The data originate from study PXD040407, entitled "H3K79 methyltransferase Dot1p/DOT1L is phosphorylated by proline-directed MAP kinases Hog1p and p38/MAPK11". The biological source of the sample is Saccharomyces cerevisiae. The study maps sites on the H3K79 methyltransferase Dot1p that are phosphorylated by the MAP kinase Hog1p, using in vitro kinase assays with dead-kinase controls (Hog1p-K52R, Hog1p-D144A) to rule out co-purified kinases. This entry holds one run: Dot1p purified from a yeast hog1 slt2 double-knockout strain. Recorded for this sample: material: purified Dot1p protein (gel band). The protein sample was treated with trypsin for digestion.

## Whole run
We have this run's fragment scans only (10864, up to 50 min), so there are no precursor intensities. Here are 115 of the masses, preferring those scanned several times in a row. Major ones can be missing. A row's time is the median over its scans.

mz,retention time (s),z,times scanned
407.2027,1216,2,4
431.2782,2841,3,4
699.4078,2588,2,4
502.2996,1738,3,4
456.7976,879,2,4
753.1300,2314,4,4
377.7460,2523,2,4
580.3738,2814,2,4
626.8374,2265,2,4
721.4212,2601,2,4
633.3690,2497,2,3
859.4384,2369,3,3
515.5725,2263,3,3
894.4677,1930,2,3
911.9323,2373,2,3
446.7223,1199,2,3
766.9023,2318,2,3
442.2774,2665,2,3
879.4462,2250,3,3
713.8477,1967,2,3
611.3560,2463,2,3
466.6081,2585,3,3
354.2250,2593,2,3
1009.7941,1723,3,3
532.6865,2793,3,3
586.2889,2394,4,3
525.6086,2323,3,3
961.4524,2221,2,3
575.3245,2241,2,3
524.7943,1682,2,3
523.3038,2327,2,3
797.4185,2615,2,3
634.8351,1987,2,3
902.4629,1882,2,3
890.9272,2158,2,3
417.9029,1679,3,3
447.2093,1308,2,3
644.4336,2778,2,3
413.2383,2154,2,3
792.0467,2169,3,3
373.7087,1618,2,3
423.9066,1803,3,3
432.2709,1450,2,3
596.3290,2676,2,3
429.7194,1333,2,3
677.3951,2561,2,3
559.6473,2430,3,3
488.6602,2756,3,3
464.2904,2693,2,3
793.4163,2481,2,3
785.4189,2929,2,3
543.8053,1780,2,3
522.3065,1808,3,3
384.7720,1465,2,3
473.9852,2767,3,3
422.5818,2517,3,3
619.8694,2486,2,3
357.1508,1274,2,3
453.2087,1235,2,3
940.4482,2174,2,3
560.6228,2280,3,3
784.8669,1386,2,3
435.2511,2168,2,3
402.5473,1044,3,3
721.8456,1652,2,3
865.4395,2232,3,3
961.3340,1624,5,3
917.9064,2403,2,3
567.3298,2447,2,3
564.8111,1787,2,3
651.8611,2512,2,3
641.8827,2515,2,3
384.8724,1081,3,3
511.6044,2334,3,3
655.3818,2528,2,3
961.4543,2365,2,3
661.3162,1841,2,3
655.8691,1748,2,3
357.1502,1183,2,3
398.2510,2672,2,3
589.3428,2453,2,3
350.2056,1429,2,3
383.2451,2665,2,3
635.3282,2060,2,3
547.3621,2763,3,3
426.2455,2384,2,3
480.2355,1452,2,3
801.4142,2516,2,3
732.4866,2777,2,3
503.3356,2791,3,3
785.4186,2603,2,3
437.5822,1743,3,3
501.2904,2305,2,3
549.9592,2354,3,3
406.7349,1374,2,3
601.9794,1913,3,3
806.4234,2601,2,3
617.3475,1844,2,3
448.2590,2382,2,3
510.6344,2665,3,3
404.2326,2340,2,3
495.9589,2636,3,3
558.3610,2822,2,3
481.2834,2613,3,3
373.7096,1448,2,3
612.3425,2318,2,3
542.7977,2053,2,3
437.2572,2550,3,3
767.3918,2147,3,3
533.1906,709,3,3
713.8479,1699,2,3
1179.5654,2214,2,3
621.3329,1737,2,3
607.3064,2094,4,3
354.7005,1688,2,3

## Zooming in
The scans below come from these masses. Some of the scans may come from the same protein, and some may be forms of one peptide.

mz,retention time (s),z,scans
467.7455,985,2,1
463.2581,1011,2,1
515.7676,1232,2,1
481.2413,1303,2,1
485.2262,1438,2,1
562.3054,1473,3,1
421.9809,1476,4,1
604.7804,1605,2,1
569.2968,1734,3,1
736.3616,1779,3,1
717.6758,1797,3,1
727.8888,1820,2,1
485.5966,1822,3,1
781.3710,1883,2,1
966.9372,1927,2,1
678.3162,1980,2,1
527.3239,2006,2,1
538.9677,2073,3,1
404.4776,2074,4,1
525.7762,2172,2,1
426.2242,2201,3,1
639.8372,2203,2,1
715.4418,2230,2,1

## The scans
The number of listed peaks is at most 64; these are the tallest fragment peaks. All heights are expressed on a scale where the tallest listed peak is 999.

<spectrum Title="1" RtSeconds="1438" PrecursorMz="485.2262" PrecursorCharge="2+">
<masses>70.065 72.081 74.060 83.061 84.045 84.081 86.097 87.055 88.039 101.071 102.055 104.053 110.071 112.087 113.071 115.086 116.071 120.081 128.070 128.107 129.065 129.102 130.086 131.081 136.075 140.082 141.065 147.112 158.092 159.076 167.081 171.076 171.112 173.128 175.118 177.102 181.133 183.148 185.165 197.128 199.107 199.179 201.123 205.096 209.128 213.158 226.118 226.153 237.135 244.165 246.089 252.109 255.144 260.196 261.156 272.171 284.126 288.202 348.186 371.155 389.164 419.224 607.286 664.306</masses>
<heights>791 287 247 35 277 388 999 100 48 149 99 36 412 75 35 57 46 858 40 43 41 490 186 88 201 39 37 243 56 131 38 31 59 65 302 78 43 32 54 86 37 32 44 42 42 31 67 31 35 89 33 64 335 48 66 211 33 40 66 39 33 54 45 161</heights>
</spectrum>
Candidates, best first: {"TGFGGMASNK": "high"}
Protein: Phosphatidylinositol 4,5-bisphosphate 5-phosphatase INP51 (INP51, P40559)
Peak assignments: 74.060 -> a(1); 84.081 -> imm. K-NH3; 87.055 -> imm. N; 104.053 -> imm. M; 120.081 -> imm. F; 129.102 -> y(1)-H2O; 130.086 -> y(1)-NH3; 131.081 -> a(2); 141.065 -> b(2)-H2O; 147.112 -> y(1); 159.076 -> b(2); 246.089 -> int GGM; 261.156 -> y(2); 348.186 -> y(3); 419.224 -> y(4); 607.286 -> y(6); 664.306 -> y(7)

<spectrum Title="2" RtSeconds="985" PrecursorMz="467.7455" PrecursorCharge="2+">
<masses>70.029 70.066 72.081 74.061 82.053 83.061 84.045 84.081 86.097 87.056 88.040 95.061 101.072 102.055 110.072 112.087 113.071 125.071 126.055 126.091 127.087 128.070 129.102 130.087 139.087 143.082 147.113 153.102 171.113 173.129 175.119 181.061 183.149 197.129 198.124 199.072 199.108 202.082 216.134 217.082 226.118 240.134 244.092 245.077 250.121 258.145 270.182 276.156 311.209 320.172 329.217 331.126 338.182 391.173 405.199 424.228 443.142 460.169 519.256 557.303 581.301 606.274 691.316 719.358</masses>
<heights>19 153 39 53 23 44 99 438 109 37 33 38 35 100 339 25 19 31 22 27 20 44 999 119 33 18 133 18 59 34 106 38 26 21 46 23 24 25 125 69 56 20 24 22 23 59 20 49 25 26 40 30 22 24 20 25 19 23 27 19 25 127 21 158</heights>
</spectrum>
Candidates, best first: {"SKISNEEK": "fairly high"}
Protein: Phosphatidylinositol 4,5-bisphosphate 5-phosphatase INP51 (INP51, P40559)
Peak assignments: 84.045 -> imm. E-H2O; 84.081 -> imm. K-NH3; 86.097 -> imm. L/I; 87.056 -> imm. N; 102.055 -> imm. E; 129.102 -> y(1)-H2O; 130.087 -> y(1)-NH3; 147.113 -> y(1); 198.124 -> b(2)-H2O; 199.108 -> b(2)-NH3; 216.134 -> b(2); 258.145 -> y(2)-H2O; 276.156 -> y(2); 311.209 -> b(3)-H2O; 329.217 -> b(3); 331.126 -> int SNE; 405.199 -> y(3); 424.228 -> y(7)^2; 460.169 -> int SNEE; 606.274 -> y(5); 719.358 -> y(6)

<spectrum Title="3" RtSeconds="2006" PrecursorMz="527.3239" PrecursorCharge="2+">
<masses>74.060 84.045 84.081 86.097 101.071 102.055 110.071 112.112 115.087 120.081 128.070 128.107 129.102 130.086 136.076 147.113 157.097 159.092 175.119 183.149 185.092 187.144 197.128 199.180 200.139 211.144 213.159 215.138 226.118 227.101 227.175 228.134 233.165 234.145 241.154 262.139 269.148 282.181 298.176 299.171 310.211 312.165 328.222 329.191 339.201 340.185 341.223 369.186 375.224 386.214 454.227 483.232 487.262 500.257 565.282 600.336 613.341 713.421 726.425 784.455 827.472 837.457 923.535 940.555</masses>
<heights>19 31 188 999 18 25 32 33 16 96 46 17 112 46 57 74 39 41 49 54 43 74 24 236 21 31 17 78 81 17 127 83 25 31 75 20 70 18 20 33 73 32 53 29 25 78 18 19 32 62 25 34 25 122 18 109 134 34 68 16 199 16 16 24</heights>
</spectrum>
Candidates, best first: {"ILTLLNGPGR": "high"}
Protein: Phosphatidylinositol 4,5-bisphosphate 5-phosphatase INP51 (INP51, P40559)
Peak assignments: 74.060 -> imm. T; 86.097 -> imm. L/I; 175.119 -> y(1); 187.144 -> int LT-CO; 197.128 -> int LT-H2O; 199.180 -> a(2); 200.139 -> int LN-CO; 215.138 -> int LT; 227.175 -> b(2); 228.134 -> int LN; 310.211 -> b(3)-H2O; 312.165 -> y(3)-NH3; 328.222 -> b(3); 329.191 -> y(3); 369.186 -> y(4)-NH3; 386.214 -> y(4); 483.232 -> y(5)-NH3; 500.257 -> y(5); 613.341 -> y(6); 726.425 -> y(7); 827.472 -> y(8); 923.535 -> y(9)-NH3; 940.555 -> y(9)

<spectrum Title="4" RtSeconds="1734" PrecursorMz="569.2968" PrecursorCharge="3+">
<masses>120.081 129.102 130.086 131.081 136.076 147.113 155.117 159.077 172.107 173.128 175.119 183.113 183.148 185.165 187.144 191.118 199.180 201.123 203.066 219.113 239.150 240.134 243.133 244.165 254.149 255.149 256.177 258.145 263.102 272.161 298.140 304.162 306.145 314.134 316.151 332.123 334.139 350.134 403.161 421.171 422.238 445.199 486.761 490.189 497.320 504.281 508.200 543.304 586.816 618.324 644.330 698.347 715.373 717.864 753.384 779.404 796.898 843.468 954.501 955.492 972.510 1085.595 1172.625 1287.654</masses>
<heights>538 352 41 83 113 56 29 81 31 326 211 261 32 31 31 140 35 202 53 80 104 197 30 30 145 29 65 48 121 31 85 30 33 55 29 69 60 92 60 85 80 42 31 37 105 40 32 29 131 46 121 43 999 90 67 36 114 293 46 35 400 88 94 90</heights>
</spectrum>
Candidates, best first: {"ISAFDSIEKPNTVER": "high"}
Protein: Phosphatidylinositol 4,5-bisphosphate 5-phosphatase INP51 (INP51, P40559)
Peak assignments: 120.081 -> imm. F; 131.081 -> int SA-CO; 159.077 -> int SA; 173.128 -> a(2); 175.119 -> y(1); 183.113 -> b(2)-H2O; 191.118 -> int AF-CO; 201.123 -> b(2); 203.066 -> int DS; 219.113 -> int AF; 240.134 -> int EK-H2O; 243.133 -> int IE; 244.165 -> a(3); 254.149 -> b(3)-H2O; 258.145 -> int EK; 263.102 -> int FD; 272.161 -> b(3); 298.140 -> int DSI-H2O; 304.162 -> y(2); 306.145 -> int SAF; 316.151 -> int DSI; 332.123 -> int FDS-H2O; 334.139 -> int AFD; 350.134 -> int FDS; 421.171 -> int SAFD; 422.238 -> y(7)^2; 486.761 -> y(8)^2; 504.281 -> y(4); 543.304 -> y(9)^2; 586.816 -> y(10)^2; 618.324 -> y(5); 644.330 -> y(11)^2; 698.347 -> y(6)-NH3; 715.373 -> y(6); 717.864 -> y(12)^2; 753.384 -> y(13)^2; 796.898 -> y(14)^2; 843.468 -> y(7); 954.501 -> y(8)-H2O; 955.492 -> y(8)-NH3; 972.510 -> y(8); 1085.595 -> y(9); 1172.625 -> y(10); 1287.654 -> y(11)

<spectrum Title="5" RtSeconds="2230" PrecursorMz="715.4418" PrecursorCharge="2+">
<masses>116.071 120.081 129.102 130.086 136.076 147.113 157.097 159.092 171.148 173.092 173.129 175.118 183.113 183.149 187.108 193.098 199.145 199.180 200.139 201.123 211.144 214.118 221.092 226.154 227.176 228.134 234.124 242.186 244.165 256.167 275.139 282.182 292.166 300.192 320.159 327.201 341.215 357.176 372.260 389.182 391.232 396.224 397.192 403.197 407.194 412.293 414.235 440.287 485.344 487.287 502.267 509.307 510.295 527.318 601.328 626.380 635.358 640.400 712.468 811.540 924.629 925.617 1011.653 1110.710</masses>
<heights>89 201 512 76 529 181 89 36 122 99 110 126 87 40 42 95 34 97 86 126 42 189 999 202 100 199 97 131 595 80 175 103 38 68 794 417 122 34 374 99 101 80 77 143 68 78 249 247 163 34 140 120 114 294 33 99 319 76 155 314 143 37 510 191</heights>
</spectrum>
Candidates, best first: {"YGVVSIVNIIKPK": "high"}
Protein: Phosphatidylinositol 4,5-bisphosphate 5-phosphatase INP51 (INP51, P40559)
Peak assignments: 129.102 -> y(1)-H2O; 130.086 -> y(1)-NH3; 136.076 -> imm. Y; 147.113 -> y(1); 157.097 -> int GV; 171.148 -> int VV-CO; 173.129 -> int SI-CO; 183.113 -> int SI-H2O; 187.108 -> int VS; 193.098 -> a(2); 199.145 -> int VV; 199.180 -> int II-CO; 200.139 -> int NI-CO; 201.123 -> int SI; 214.118 -> int VN; 221.092 -> b(2); 226.154 -> y(2)-H2O; 227.176 -> int II; 228.134 -> int NI; 242.186 -> int IK; 244.165 -> y(2); 256.167 -> int GVV; 282.182 -> int VSI-H2O; 292.166 -> a(3); 300.192 -> int VSI; 320.159 -> b(3); 327.201 -> int IVN; 341.215 -> int NII; 372.260 -> y(3); 414.235 -> int SIVN; 440.287 -> int IVNI; 485.344 -> y(4); 601.328 -> b(6)-H2O; 712.468 -> y(6); 811.540 -> y(7); 924.629 -> y(8); 1011.653 -> y(9)

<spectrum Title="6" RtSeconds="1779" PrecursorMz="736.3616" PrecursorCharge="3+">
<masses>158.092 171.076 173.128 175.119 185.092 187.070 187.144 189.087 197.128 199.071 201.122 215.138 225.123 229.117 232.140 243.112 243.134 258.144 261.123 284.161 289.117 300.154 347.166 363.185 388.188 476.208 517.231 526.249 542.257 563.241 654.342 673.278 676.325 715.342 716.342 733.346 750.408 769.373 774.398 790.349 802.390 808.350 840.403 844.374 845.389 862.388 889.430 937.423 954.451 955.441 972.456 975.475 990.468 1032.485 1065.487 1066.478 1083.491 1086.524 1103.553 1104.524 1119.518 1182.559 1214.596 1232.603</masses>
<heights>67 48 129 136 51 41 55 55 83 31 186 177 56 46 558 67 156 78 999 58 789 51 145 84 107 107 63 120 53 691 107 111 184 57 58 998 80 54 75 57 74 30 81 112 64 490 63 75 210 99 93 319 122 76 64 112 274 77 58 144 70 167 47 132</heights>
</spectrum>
Candidates, best first: {"ISTESKQDTLELEGISEDGR": "high"}
Protein: Phosphatidylinositol 4,5-bisphosphate 5-phosphatase INP51 (INP51, P40559)
Peak assignments: 158.092 -> y(1)-NH3; 171.076 -> int ST-H2O; 173.128 -> a(2); 175.119 -> y(1); 187.070 -> int EG; 187.144 -> int TL-CO; 189.087 -> int ST; 197.128 -> int TL-H2O; 201.122 -> b(2); 215.138 -> int TL; 225.123 -> int LE-H2O; 232.140 -> y(2); 243.134 -> int LE; 258.144 -> int GIS; 284.161 -> b(3)-H2O; 300.154 -> int LEG; 347.166 -> y(3); 476.208 -> y(4); 563.241 -> y(5); 676.325 -> y(6); 715.342 -> y(7)-H2O; 733.346 -> y(7); 774.398 -> b(7); 844.374 -> y(8)-H2O; 862.388 -> y(8); 889.430 -> b(8); 972.456 -> b(9)-H2O; 975.475 -> y(9); 990.468 -> b(9); 1086.524 -> b(10)-NH3; 1103.553 -> b(10); 1104.524 -> y(10); 1214.596 -> b(11)-H2O; 1232.603 -> b(11)

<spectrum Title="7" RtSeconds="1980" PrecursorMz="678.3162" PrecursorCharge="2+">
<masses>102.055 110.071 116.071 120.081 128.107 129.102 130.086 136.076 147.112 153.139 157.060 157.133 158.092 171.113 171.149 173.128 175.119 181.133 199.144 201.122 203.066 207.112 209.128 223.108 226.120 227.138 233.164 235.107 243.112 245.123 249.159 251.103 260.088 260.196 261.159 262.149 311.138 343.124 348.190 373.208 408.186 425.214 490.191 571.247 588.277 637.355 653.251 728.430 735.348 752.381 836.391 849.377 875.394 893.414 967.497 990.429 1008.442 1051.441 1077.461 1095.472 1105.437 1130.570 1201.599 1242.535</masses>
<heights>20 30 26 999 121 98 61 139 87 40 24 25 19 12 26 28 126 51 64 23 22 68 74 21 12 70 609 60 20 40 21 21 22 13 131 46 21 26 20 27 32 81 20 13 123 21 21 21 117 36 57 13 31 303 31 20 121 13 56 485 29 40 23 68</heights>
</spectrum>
Candidates, best first: {"LFSDGTFYYSR": "high"}
Protein: Phosphatidylinositol 4,5-bisphosphate 5-phosphatase INP51 (INP51, P40559)
Peak assignments: 120.081 -> imm. F; 136.076 -> imm. Y; 158.092 -> y(1)-NH3; 175.119 -> y(1); 203.066 -> int SD; 207.112 -> int FS-CO; 223.108 -> int YS-CO; 233.164 -> a(2); 235.107 -> int FS; 245.123 -> y(2)-NH3; 251.103 -> int YS; 260.088 -> int SDG; 261.159 -> b(2); 262.149 -> y(2); 311.138 -> int FY; 348.190 -> b(3); 408.186 -> y(3)-NH3; 425.214 -> y(3); 571.247 -> y(4)-NH3; 588.277 -> y(4); 735.348 -> y(5); 836.391 -> y(6); 875.394 -> y(7)-H2O; 893.414 -> y(7); 990.429 -> y(8)-H2O; 1008.442 -> y(8); 1077.461 -> y(9)-H2O; 1095.472 -> y(9); 1242.535 -> y(10)

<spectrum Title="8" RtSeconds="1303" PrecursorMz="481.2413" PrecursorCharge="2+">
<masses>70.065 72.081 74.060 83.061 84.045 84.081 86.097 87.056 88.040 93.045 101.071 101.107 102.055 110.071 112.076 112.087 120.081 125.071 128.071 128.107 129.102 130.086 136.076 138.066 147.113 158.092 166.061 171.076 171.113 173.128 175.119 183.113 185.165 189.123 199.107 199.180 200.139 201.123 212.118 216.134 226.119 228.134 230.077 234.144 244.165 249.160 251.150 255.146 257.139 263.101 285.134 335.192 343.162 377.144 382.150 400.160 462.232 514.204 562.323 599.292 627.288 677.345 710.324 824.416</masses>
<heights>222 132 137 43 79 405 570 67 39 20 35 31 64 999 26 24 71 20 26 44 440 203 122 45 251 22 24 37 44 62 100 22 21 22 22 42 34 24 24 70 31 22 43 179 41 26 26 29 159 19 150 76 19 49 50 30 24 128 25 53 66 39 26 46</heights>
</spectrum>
Candidates, best first: {"HFDNLTSK": "high"}
Protein: Phosphatidylinositol 4,5-bisphosphate 5-phosphatase INP51 (INP51, P40559)
Peak assignments: 74.060 -> imm. T; 84.081 -> imm. K-NH3; 86.097 -> imm. L/I; 87.056 -> imm. N; 88.040 -> imm. D; 101.107 -> imm. K; 110.071 -> imm. H; 120.081 -> imm. F; 129.102 -> y(1)-H2O; 130.086 -> y(1)-NH3; 147.113 -> y(1); 200.139 -> int NL-CO; 216.134 -> y(2)-H2O; 228.134 -> int NL; 230.077 -> int DN; 234.144 -> y(2); 257.139 -> a(2); 263.101 -> int FD; 285.134 -> b(2); 335.192 -> y(3); 343.162 -> int DNL; 377.144 -> int FDN; 382.150 -> b(3)-H2O; 400.160 -> b(3); 514.204 -> b(4); 562.323 -> y(5); 599.292 -> a(5); 627.288 -> b(5); 677.345 -> y(6); 710.324 -> b(6)-H2O; 824.416 -> y(7)

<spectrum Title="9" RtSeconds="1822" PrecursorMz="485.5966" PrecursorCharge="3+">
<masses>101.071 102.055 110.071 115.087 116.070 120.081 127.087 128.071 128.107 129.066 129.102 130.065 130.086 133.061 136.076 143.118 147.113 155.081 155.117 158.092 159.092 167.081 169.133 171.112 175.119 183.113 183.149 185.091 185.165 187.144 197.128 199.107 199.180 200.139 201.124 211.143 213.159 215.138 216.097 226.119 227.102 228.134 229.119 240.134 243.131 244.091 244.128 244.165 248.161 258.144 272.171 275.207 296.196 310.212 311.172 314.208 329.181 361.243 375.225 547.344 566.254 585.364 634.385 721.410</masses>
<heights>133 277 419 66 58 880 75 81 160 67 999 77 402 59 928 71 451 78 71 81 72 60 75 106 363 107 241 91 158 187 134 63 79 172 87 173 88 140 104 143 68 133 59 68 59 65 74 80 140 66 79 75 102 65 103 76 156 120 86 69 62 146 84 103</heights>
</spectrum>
Candidates, best first: {"ITNIEYSSSVLTK": "high"}
Protein: Phosphatidylinositol 4,5-bisphosphate 5-phosphatase INP51 (INP51, P40559)
Peak assignments: 102.055 -> imm. E; 116.070 -> y(2)-NH3^2; 129.102 -> y(1)-H2O; 130.086 -> y(1)-NH3; 136.076 -> imm. Y; 147.113 -> y(1); 187.144 -> a(2); 197.128 -> b(2)-H2O; 215.138 -> b(2); 248.161 -> y(2); 296.196 -> int VLT-H2O; 311.172 -> b(3)-H2O; 314.208 -> int VLT; 329.181 -> b(3); 361.243 -> y(3); 547.344 -> y(5); 634.385 -> y(6); 721.410 -> y(7)

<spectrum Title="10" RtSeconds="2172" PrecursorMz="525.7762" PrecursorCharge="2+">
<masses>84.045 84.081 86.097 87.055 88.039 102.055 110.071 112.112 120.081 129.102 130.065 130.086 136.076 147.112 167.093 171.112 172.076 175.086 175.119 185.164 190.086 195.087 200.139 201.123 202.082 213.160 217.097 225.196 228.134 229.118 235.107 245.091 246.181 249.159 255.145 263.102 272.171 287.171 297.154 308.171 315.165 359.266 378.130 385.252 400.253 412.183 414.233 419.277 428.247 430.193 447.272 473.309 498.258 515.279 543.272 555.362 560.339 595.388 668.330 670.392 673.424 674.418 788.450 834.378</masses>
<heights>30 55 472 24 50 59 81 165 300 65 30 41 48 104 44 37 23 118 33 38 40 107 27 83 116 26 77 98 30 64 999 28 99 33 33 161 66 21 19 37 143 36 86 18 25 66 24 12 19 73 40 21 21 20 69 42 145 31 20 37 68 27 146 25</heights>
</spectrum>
Candidates, best first: {"DFDISNIVK": "high"}
Protein: Phosphatidylinositol 4,5-bisphosphate 5-phosphatase INP51 (INP51, P40559)
Peak assignments: 84.081 -> imm. K-NH3; 86.097 -> imm. L/I; 87.055 -> imm. N; 88.039 -> a(1); 120.081 -> imm. F; 129.102 -> y(1)-H2O; 130.086 -> y(1)-NH3; 147.112 -> y(1); 185.164 -> int IV-CO; 200.139 -> int NI-CO; 201.123 -> int IS; 202.082 -> int SN; 213.160 -> int IV; 228.134 -> int NI; 229.118 -> int DI; 235.107 -> a(2); 245.091 -> b(2)-H2O; 246.181 -> y(2); 263.102 -> b(2); 297.154 -> int ISN-H2O; 315.165 -> int ISN; 359.266 -> y(3); 378.130 -> b(3); 414.233 -> int SNIV; 428.247 -> int ISNI; 430.193 -> int DISN; 473.309 -> y(4); 560.339 -> y(5); 673.424 -> y(6); 788.450 -> y(7)

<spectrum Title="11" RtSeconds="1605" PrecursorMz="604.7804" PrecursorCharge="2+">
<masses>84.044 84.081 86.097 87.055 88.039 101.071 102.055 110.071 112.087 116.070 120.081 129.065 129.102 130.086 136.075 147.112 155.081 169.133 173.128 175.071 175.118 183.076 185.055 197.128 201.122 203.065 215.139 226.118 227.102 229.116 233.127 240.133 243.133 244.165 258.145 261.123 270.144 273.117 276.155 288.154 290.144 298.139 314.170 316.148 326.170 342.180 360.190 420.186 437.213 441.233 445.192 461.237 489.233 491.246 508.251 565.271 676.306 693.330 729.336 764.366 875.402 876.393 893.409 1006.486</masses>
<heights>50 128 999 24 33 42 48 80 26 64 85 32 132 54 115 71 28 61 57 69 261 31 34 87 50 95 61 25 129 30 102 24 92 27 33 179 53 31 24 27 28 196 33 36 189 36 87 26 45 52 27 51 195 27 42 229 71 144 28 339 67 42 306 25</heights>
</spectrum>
Candidates, best first: {"DSIEAQGAFDR": "high"}
Protein: Phosphatidylinositol 4,5-bisphosphate 5-phosphatase INP51 (INP51, P40559)
Peak assignments: 84.044 -> imm. E-H2O; 86.097 -> imm. L/I; 88.039 -> a(1); 101.071 -> imm. Q; 102.055 -> imm. E; 112.087 -> imm. R-NH3; 120.081 -> imm. F; 129.065 -> int GA; 173.128 -> int SI-CO; 175.071 -> a(2); 175.118 -> y(1); 185.055 -> b(2)-H2O; 201.122 -> int SI; 203.065 -> b(2); 215.139 -> int IE-CO; 243.133 -> int IE; 273.117 -> y(2)-NH3; 288.154 -> a(3); 290.144 -> y(2); 298.139 -> b(3)-H2O; 314.170 -> int IEA; 316.148 -> b(3); 420.186 -> y(3)-NH3; 437.213 -> y(3); 445.192 -> b(4); 508.251 -> y(4); 565.271 -> y(5); 676.306 -> y(6)-NH3; 693.330 -> y(6); 764.366 -> y(7); 875.402 -> y(8)-H2O; 893.409 -> y(8); 1006.486 -> y(9)

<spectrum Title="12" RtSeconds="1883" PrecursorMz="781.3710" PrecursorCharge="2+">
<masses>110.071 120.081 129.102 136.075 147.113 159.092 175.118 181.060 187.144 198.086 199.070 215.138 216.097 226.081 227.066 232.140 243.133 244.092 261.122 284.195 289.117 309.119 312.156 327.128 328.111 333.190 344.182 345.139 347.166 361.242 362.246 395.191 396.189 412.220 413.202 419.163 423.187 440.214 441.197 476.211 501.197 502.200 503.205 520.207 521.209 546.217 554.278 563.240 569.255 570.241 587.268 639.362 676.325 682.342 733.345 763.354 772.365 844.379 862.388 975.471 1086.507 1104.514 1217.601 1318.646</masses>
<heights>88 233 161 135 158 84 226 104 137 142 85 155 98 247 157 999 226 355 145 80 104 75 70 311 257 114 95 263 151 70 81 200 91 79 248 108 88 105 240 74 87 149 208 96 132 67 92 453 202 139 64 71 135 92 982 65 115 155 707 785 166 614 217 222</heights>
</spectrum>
Relative to scan 6, the neutral mass is about 645.34 Da lighter. Recurring here: scan 6's y(3), y(4), y(5), y(6), y(7), y(8), y(9) and y(10). Moved by the same mass: scan 6's b(8) to 244.092 (b(2) here), b(9) to 345.139 (b(3) here), b(11) to 587.268 (b(5) here).
Candidates, best first: {"QDTLELEGISEDGR": "high"}
Protein: Phosphatidylinositol 4,5-bisphosphate 5-phosphatase INP51 (INP51, P40559)
Peak assignments: 175.118 -> y(1); 187.144 -> int TL-CO; 215.138 -> int TL; 216.097 -> a(2); 226.081 -> b(2)-H2O; 227.066 -> b(2)-NH3; 232.140 -> y(2); 243.133 -> int LE; 244.092 -> b(2); 327.128 -> b(3)-H2O; 328.111 -> b(3)-NH3; 344.182 -> int TLE; 345.139 -> b(3); 347.166 -> y(3); 423.187 -> y(8)-NH3^2; 440.214 -> b(4)-H2O; 441.197 -> b(4)-NH3; 476.211 -> y(4); 546.217 -> y(5)-NH3; 563.240 -> y(5); 569.255 -> b(5)-H2O; 570.241 -> b(5)-NH3; 587.268 -> b(5); 676.325 -> y(6); 682.342 -> b(6)-H2O; 733.345 -> y(7); 772.365 -> p-H2O^2; 844.379 -> y(8)-H2O; 862.388 -> y(8); 975.471 -> y(9); 1086.507 -> y(10)-H2O; 1104.514 -> y(10); 1217.601 -> y(11); 1318.646 -> y(12)

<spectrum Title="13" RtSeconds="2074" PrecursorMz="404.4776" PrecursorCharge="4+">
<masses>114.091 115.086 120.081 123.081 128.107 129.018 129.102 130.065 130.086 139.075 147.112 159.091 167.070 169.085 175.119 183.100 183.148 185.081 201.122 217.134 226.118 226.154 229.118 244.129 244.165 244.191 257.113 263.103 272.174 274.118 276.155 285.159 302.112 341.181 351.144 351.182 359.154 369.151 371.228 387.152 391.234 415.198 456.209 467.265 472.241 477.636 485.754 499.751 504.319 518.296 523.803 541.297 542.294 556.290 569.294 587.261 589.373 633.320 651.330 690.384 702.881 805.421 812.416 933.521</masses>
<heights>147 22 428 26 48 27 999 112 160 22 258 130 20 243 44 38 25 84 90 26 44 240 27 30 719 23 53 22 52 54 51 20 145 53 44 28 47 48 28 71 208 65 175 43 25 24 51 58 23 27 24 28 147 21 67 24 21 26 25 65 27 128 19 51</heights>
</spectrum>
Candidates, best first: {"IPKDDIKDWIFPK": "high"}
Protein: Phosphatidylinositol 4,5-bisphosphate 5-phosphatase INP51 (INP51, P40559)
Peak assignments: 120.081 -> imm. F; 129.102 -> y(1)-H2O; 130.086 -> y(1)-NH3; 147.112 -> y(1); 159.091 -> imm. W; 183.148 -> a(2); 226.154 -> y(2)-H2O; 244.165 -> y(2); 341.181 -> int PKD; 359.154 -> int KDD; 391.234 -> y(3); 415.198 -> int DWI; 456.209 -> int PKDD; 467.265 -> y(7)^2; 472.241 -> int KDDI; 504.319 -> y(4); 523.803 -> y(8)^2; 541.297 -> a(5); 556.290 -> b(9)^2; 569.294 -> b(5); 690.384 -> y(5); 702.881 -> y(11)^2; 805.421 -> y(6); 933.521 -> y(7)

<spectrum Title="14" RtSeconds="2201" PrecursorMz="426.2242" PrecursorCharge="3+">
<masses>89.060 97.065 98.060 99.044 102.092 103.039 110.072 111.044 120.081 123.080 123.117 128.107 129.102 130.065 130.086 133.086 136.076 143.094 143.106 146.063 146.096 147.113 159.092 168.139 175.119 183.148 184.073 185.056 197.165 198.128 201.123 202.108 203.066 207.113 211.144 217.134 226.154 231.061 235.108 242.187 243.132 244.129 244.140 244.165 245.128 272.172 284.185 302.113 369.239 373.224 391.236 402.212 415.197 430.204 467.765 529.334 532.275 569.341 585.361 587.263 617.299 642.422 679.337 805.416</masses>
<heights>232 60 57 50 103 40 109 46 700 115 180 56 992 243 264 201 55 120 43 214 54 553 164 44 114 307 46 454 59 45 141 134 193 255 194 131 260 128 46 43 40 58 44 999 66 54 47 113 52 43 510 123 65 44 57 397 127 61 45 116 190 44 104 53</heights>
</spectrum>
Compared with scan 13, the neutral mass is about 338.23 Da lighter. The peaks in common include that scan's y(1), y(2), y(3) and y(6). Moved by the same mass: scan 13's b(5) to 231.061 (b(2) here).
Candidates, best first: {"DDIKDWIFPK": "high"}
Protein: Phosphatidylinositol 4,5-bisphosphate 5-phosphatase INP51 (INP51, P40559)
Peak assignments: 120.081 -> imm. F; 129.102 -> y(1)-H2O; 130.086 -> y(1)-NH3; 147.113 -> y(1); 159.092 -> imm. W; 203.066 -> a(2); 226.154 -> y(2)-H2O; 231.061 -> b(2); 244.165 -> y(2); 373.224 -> y(3)-H2O; 391.236 -> y(3); 415.197 -> int DWI; 587.263 -> b(5); 805.416 -> y(6)

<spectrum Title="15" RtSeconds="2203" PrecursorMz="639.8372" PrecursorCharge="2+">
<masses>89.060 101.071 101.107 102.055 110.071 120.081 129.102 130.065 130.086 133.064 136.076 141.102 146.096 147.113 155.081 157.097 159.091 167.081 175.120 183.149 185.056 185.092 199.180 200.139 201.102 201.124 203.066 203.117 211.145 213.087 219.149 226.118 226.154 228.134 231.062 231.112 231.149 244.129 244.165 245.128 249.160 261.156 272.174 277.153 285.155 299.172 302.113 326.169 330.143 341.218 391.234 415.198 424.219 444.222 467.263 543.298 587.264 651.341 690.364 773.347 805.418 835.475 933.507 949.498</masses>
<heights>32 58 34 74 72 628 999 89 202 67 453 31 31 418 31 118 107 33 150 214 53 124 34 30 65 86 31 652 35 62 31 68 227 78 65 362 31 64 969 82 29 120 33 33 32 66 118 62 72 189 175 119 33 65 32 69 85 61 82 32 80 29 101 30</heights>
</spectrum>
Candidates, best first: {"DDIKDWIFPK at M+2": "high"}
Protein: Phosphatidylinositol 4,5-bisphosphate 5-phosphatase INP51 (INP51, P40559)
Peak assignments: 101.107 -> imm. K; 120.081 -> imm. F; 129.102 -> y(1)-H2O; 130.086 -> y(1)-NH3; 147.113 -> y(1); 159.091 -> imm. W; 203.066 -> a(2); 226.154 -> y(2)-H2O; 231.062 -> b(2); 244.165 -> y(2); 391.234 -> y(3); 415.198 -> int DWI; 467.263 -> y(7)^2; 587.264 -> b(5); 773.347 -> b(6); 805.418 -> y(6); 933.507 -> y(7)

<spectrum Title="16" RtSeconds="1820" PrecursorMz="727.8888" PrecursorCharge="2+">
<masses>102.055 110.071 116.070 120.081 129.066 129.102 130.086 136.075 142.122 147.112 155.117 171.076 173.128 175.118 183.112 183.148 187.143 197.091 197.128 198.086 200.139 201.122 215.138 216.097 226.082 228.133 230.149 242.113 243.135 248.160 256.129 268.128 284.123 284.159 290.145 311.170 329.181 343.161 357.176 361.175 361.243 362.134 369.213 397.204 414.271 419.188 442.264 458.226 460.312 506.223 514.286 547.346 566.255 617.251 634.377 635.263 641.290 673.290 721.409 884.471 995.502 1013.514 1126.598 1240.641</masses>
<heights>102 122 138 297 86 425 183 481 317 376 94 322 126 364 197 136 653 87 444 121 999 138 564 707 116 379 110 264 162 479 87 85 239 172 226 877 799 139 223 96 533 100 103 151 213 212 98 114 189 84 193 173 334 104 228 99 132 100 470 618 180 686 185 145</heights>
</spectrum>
Same neutral mass as scan 9, at another charge and at about the same time. Recurring here: that scan's b(2), b(3), y(1), y(2), y(3), y(5), y(6) and y(7).
Candidates, best first: {"ITNIEYSSSVLTK": "high"}
Protein: Phosphatidylinositol 4,5-bisphosphate 5-phosphatase INP51 (INP51, P40559)
Peak assignments: 102.055 -> imm. E; 129.102 -> y(1)-H2O; 130.086 -> y(1)-NH3; 136.075 -> imm. Y; 147.112 -> y(1); 187.143 -> a(2); 197.128 -> b(2)-H2O; 198.086 -> int TN-H2O; 200.139 -> int NI-CO; 215.138 -> b(2); 216.097 -> int TN; 228.133 -> int NI; 230.149 -> y(2)-H2O; 243.135 -> int IE; 248.160 -> y(2); 311.170 -> b(3)-H2O; 329.181 -> b(3); 357.176 -> int NIE; 361.243 -> y(3); 414.271 -> a(4); 442.264 -> b(4); 458.226 -> int TNIE; 460.312 -> y(4); 547.346 -> y(5); 634.377 -> y(6); 721.409 -> y(7); 884.471 -> y(8); 995.502 -> y(9)-H2O; 1013.514 -> y(9); 1126.598 -> y(10); 1240.641 -> y(11)

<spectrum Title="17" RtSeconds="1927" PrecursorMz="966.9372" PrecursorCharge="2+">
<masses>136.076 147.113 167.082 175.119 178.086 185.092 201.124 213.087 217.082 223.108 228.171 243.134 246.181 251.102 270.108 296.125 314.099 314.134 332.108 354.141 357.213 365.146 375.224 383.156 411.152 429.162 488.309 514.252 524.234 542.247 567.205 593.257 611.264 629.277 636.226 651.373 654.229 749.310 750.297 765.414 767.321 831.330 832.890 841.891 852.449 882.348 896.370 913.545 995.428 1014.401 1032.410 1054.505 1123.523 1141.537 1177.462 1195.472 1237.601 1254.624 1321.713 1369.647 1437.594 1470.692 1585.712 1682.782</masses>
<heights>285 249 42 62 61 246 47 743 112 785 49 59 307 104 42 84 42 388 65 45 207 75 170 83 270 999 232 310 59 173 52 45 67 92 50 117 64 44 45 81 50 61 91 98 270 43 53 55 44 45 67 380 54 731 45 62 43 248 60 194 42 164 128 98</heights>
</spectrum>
Candidates, best first: {"SYPDTDLSSDSNYLEVK": "high"}
Protein: Phosphatidylinositol 4,5-bisphosphate 5-phosphatase INP51 (INP51, P40559)
Peak assignments: 136.076 -> imm. Y; 147.113 -> y(1); 185.092 -> int PD-CO; 201.124 -> int LS; 213.087 -> int PD; 217.082 -> int DT; 223.108 -> a(2); 228.171 -> y(2)-H2O; 243.134 -> int LE; 246.181 -> y(2); 251.102 -> b(2); 296.125 -> int PDT-H2O; 314.099 -> int DTD-H2O; 314.134 -> int PDT; 332.108 -> int DTD; 357.213 -> y(3)-H2O; 365.146 -> int SNY; 375.224 -> y(3); 429.162 -> int PDTD; 488.309 -> y(4); 542.247 -> int PDTDL; 629.277 -> int PDTDLS; 651.373 -> y(5); 765.414 -> y(6); 832.890 -> y(15)-H2O^2; 841.891 -> y(15)^2; 852.449 -> y(7); 1054.505 -> y(9); 1123.523 -> y(10)-H2O; 1141.537 -> y(10); 1237.601 -> y(11)-NH3; 1254.624 -> y(11); 1369.647 -> y(12); 1470.692 -> y(13); 1585.712 -> y(14); 1682.782 -> y(15)

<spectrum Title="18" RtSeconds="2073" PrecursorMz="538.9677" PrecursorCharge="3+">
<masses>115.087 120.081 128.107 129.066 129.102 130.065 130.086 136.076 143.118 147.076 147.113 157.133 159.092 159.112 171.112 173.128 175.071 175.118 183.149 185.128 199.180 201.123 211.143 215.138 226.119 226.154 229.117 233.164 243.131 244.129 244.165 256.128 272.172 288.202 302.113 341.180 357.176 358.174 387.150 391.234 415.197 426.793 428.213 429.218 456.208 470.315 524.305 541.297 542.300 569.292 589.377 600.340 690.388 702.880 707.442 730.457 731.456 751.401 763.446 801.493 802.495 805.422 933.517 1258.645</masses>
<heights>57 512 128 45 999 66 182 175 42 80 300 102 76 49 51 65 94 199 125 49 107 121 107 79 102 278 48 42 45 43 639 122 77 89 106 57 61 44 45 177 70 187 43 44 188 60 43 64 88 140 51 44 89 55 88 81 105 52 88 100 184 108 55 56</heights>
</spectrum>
Same neutral mass as scan 13, at another charge and at about the same time. Shared peaks include that scan's b(5), y(1), y(2), y(3), y(6), y(7) and y(11)^2.
Candidates, best first: {"IPKDDIKDWIFPK": "high"}
Protein: Phosphatidylinositol 4,5-bisphosphate 5-phosphatase INP51 (INP51, P40559)
Peak assignments: 120.081 -> imm. F; 129.102 -> y(1)-H2O; 130.086 -> y(1)-NH3; 147.113 -> y(1); 159.092 -> imm. W; 183.149 -> a(2); 211.143 -> b(2); 226.154 -> y(2)-H2O; 244.165 -> y(2); 341.180 -> int PKD; 391.234 -> y(3); 415.197 -> int DWI; 456.208 -> int PKDD; 541.297 -> a(5); 569.292 -> b(5); 702.880 -> y(11)^2; 751.401 -> y(12)^2; 805.422 -> y(6); 933.517 -> y(7); 1258.645 -> y(10)-H2O

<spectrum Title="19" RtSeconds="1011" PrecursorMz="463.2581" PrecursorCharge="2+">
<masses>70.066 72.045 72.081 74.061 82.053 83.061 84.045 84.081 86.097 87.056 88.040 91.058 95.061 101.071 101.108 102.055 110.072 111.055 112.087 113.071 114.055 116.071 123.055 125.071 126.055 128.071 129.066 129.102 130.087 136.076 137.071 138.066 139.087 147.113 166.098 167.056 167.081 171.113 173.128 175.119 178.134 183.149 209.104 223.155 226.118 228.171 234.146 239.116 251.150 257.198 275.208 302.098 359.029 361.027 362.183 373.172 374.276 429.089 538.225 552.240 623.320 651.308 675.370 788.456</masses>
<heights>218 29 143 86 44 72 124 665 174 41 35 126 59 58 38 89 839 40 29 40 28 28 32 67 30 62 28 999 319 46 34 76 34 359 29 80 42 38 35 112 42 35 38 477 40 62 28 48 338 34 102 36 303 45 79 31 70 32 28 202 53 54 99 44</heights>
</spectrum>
Candidates, best first: {"HIEGDVKK": "high"}
Protein: Phosphatidylinositol 4,5-bisphosphate 5-phosphatase INP51 (INP51, P40559)
Peak assignments: 72.081 -> imm. V; 84.045 -> imm. E-H2O; 84.081 -> imm. K-NH3; 86.097 -> imm. L/I; 88.040 -> imm. D; 101.108 -> imm. K; 102.055 -> imm. E; 110.072 -> imm. H; 129.102 -> y(1)-H2O; 130.087 -> y(1)-NH3; 147.113 -> y(1); 223.155 -> a(2); 228.171 -> int VK; 251.150 -> b(2); 257.198 -> y(2)-H2O; 275.208 -> y(2); 302.098 -> int EGD; 362.183 -> b(3)-H2O; 374.276 -> y(3); 552.240 -> b(5); 651.308 -> b(6); 675.370 -> y(6); 788.456 -> y(7)

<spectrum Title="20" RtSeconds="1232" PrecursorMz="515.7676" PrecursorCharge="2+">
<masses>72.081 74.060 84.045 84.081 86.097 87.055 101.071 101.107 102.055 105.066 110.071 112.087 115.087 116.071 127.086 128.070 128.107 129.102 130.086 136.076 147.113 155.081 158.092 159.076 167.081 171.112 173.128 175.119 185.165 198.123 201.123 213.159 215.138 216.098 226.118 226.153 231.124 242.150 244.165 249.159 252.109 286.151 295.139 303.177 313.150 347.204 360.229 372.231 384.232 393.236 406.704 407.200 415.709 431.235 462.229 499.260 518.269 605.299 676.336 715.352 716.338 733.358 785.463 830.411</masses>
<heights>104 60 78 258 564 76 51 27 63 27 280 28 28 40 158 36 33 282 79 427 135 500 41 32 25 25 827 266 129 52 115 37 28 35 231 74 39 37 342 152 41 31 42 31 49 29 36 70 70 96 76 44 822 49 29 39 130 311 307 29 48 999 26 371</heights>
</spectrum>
Candidates, best first: {"SIPGASSQQR": "high"}
Protein: Phosphatidylinositol 4,5-bisphosphate 5-phosphatase INP51 (INP51, P40559)
Peak assignments: 84.045 -> imm. Q-NH3; 86.097 -> imm. L/I; 101.071 -> imm. Q; 112.087 -> imm. R-NH3; 127.086 -> int PG-CO; 155.081 -> int PG; 158.092 -> y(1)-NH3; 159.076 -> int AS; 173.128 -> a(2); 175.119 -> y(1); 201.123 -> b(2); 216.098 -> int SQ; 226.118 -> int PGA; 286.151 -> y(2)-NH3; 303.177 -> y(2); 313.150 -> int PGAS; 406.704 -> y(8)-H2O^2; 407.200 -> y(8)-NH3^2; 415.709 -> y(8)^2; 431.235 -> y(3); 518.269 -> y(4); 605.299 -> y(5); 676.336 -> y(6); 715.352 -> y(7)-H2O; 716.338 -> y(7)-NH3; 733.358 -> y(7); 830.411 -> y(8)

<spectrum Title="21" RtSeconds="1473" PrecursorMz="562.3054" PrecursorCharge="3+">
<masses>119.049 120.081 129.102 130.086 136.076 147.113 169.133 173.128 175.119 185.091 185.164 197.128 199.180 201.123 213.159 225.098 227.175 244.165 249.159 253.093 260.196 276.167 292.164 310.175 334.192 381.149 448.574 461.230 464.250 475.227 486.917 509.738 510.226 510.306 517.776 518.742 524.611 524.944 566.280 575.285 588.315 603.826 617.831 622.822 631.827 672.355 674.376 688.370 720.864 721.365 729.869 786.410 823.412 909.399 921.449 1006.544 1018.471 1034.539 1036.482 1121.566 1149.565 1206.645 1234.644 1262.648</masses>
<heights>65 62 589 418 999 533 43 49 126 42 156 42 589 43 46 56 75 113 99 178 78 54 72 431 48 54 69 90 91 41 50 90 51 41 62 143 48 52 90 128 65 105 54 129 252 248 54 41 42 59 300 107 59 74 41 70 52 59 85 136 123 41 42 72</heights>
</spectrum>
Candidates, best first: {"LIDHQVRPSESIYK": "high"}
Protein: Phosphatidylinositol 4,5-bisphosphate 5-phosphatase INP51 (INP51, P40559)
Peak assignments: 129.102 -> y(1)-H2O; 130.086 -> y(1)-NH3; 136.076 -> imm. Y; 147.113 -> y(1); 173.128 -> int SI-CO; 185.091 -> int PS; 199.180 -> a(2); 201.123 -> int SI; 225.098 -> int DH-CO; 227.175 -> b(2); 253.093 -> int DH; 292.164 -> y(2)-H2O; 310.175 -> y(2); 381.149 -> int DHQ; 448.574 -> y(11)^3; 486.917 -> y(12)^3; 524.611 -> y(13)^3; 524.944 -> y(13)^3+i; 588.315 -> b(10)^2; 603.826 -> y(10)^2; 622.822 -> b(11)-H2O^2; 631.827 -> b(11)^2; 672.355 -> y(11)^2; 688.370 -> b(12)^2; 720.864 -> y(12)-H2O^2; 721.365 -> y(12)-H2O^2+i; 729.869 -> y(12)^2; 786.410 -> y(13)^2; 823.412 -> y(7); 1206.645 -> y(10); 1234.644 -> a(11); 1262.648 -> b(11)

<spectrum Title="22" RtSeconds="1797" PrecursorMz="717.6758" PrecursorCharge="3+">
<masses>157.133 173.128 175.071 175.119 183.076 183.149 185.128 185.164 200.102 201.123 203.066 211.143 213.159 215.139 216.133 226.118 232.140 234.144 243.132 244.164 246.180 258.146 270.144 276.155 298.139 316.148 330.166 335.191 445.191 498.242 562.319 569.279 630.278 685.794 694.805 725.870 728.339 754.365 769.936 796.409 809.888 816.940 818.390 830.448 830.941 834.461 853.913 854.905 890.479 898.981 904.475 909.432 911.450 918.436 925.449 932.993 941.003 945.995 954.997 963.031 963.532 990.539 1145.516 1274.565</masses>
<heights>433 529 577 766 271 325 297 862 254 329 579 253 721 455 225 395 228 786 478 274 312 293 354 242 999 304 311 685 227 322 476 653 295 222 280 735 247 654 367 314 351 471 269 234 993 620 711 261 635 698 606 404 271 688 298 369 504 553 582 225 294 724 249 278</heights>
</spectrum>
Relative to scan 11, the neutral mass is about 942.46 Da heavier. Recurring here: that scan's b(2), b(3) and b(4).
Candidates, best first: {"DSIEAQGAFDRHFDNLTSK": "high"}
Protein: Phosphatidylinositol 4,5-bisphosphate 5-phosphatase INP51 (INP51, P40559)
Peak assignments: 175.071 -> a(2); 203.066 -> b(2); 216.133 -> y(2)-H2O; 234.144 -> y(2); 298.139 -> b(3)-H2O; 316.148 -> b(3); 330.166 -> int SIE; 335.191 -> y(3); 445.191 -> b(4); 562.319 -> y(5); 754.365 -> y(13)^2; 809.888 -> y(14)-NH3^2; 818.390 -> y(14)^2; 853.913 -> y(15)^2; 909.432 -> y(16)-H2O^2; 918.436 -> y(16)^2

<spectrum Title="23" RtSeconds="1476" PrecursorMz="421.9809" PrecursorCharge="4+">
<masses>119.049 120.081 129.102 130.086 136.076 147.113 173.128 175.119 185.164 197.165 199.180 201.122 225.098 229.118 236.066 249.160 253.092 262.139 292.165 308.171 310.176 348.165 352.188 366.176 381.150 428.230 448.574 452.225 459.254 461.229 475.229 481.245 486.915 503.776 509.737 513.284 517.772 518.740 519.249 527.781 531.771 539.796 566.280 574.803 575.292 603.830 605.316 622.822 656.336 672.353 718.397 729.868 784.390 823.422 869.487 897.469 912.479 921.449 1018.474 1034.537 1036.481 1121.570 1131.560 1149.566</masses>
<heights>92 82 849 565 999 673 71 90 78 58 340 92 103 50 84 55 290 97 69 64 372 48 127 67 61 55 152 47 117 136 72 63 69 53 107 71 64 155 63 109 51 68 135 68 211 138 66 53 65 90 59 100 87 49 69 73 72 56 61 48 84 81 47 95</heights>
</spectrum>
The same neutral mass as scan 21, at another charge and at about the same time. The peaks in common include scan 21's y(1), y(2), y(7), y(10)^2, y(11)^2, y(11)^3, y(12)^2 and y(12)^3.
Candidates, best first: {"LIDHQVRPSESIYK": "high"}
Protein: Phosphatidylinositol 4,5-bisphosphate 5-phosphatase INP51 (INP51, P40559)
Peak assignments: 129.102 -> y(1)-H2O; 130.086 -> y(1)-NH3; 136.076 -> imm. Y; 147.113 -> y(1); 173.128 -> int SI-CO; 199.180 -> a(2); 201.122 -> int SI; 225.098 -> int DH-CO; 229.118 -> int ID; 253.092 -> int DH; 292.165 -> y(2)-H2O; 310.176 -> y(2); 366.176 -> int IDH; 381.150 -> int DHQ; 448.574 -> y(11)^3; 459.254 -> b(12)^3; 486.915 -> y(12)^3; 539.796 -> y(9)^2; 603.830 -> y(10)^2; 622.822 -> b(11)-H2O^2; 672.353 -> y(11)^2; 729.868 -> y(12)^2; 823.422 -> y(7)

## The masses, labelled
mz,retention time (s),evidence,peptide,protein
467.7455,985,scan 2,SKISNEEK,INP51
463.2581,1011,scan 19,HIEGDVKK,INP51
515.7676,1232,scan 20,SIPGASSQQR,INP51
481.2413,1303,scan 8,HFDNLTSK,INP51
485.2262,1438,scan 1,TGFGGMASNK,INP51
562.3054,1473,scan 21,LIDHQVRPSESIYK,INP51
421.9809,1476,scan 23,LIDHQVRPSESIYK,INP51
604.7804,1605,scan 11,DSIEAQGAFDR,INP51
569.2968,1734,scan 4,ISAFDSIEKPNTVER,INP51
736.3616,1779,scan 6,ISTESKQDTLELEGISEDGR,INP51
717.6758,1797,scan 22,DSIEAQGAFDRHFDNLTSK,INP51
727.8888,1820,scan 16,ITNIEYSSSVLTK,INP51
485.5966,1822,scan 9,ITNIEYSSSVLTK,INP51
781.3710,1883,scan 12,QDTLELEGISEDGR,INP51
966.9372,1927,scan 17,SYPDTDLSSDSNYLEVK,INP51
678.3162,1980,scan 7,LFSDGTFYYSR,INP51
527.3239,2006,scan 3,ILTLLNGPGR,INP51
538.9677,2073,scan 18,IPKDDIKDWIFPK,INP51
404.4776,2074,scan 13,IPKDDIKDWIFPK,INP51
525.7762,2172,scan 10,DFDISNIVK,INP51
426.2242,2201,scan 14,DDIKDWIFPK,INP51
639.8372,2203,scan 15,DDIKDWIFPK at M+2,INP51
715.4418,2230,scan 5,YGVVSIVNIIKPK,INP51

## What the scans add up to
- Scans 1, 2, 3, 4, 5, 6, 7, 8, 9, 10, 11, 12, 13, 14, 15, 16, 17, 18, 19, 20, 21, 22 and 23: 19 peptides of Phosphatidylinositol 4,5-bisphosphate 5-phosphatase INP51 (INP51, P40559). These scans cover residues 28-37, 49-65, 100-113, 154-173, 207-214, 251-270, 319-350, 372-384, 422-436, 540-552, 594-603 and 634-651 of its 946 residues.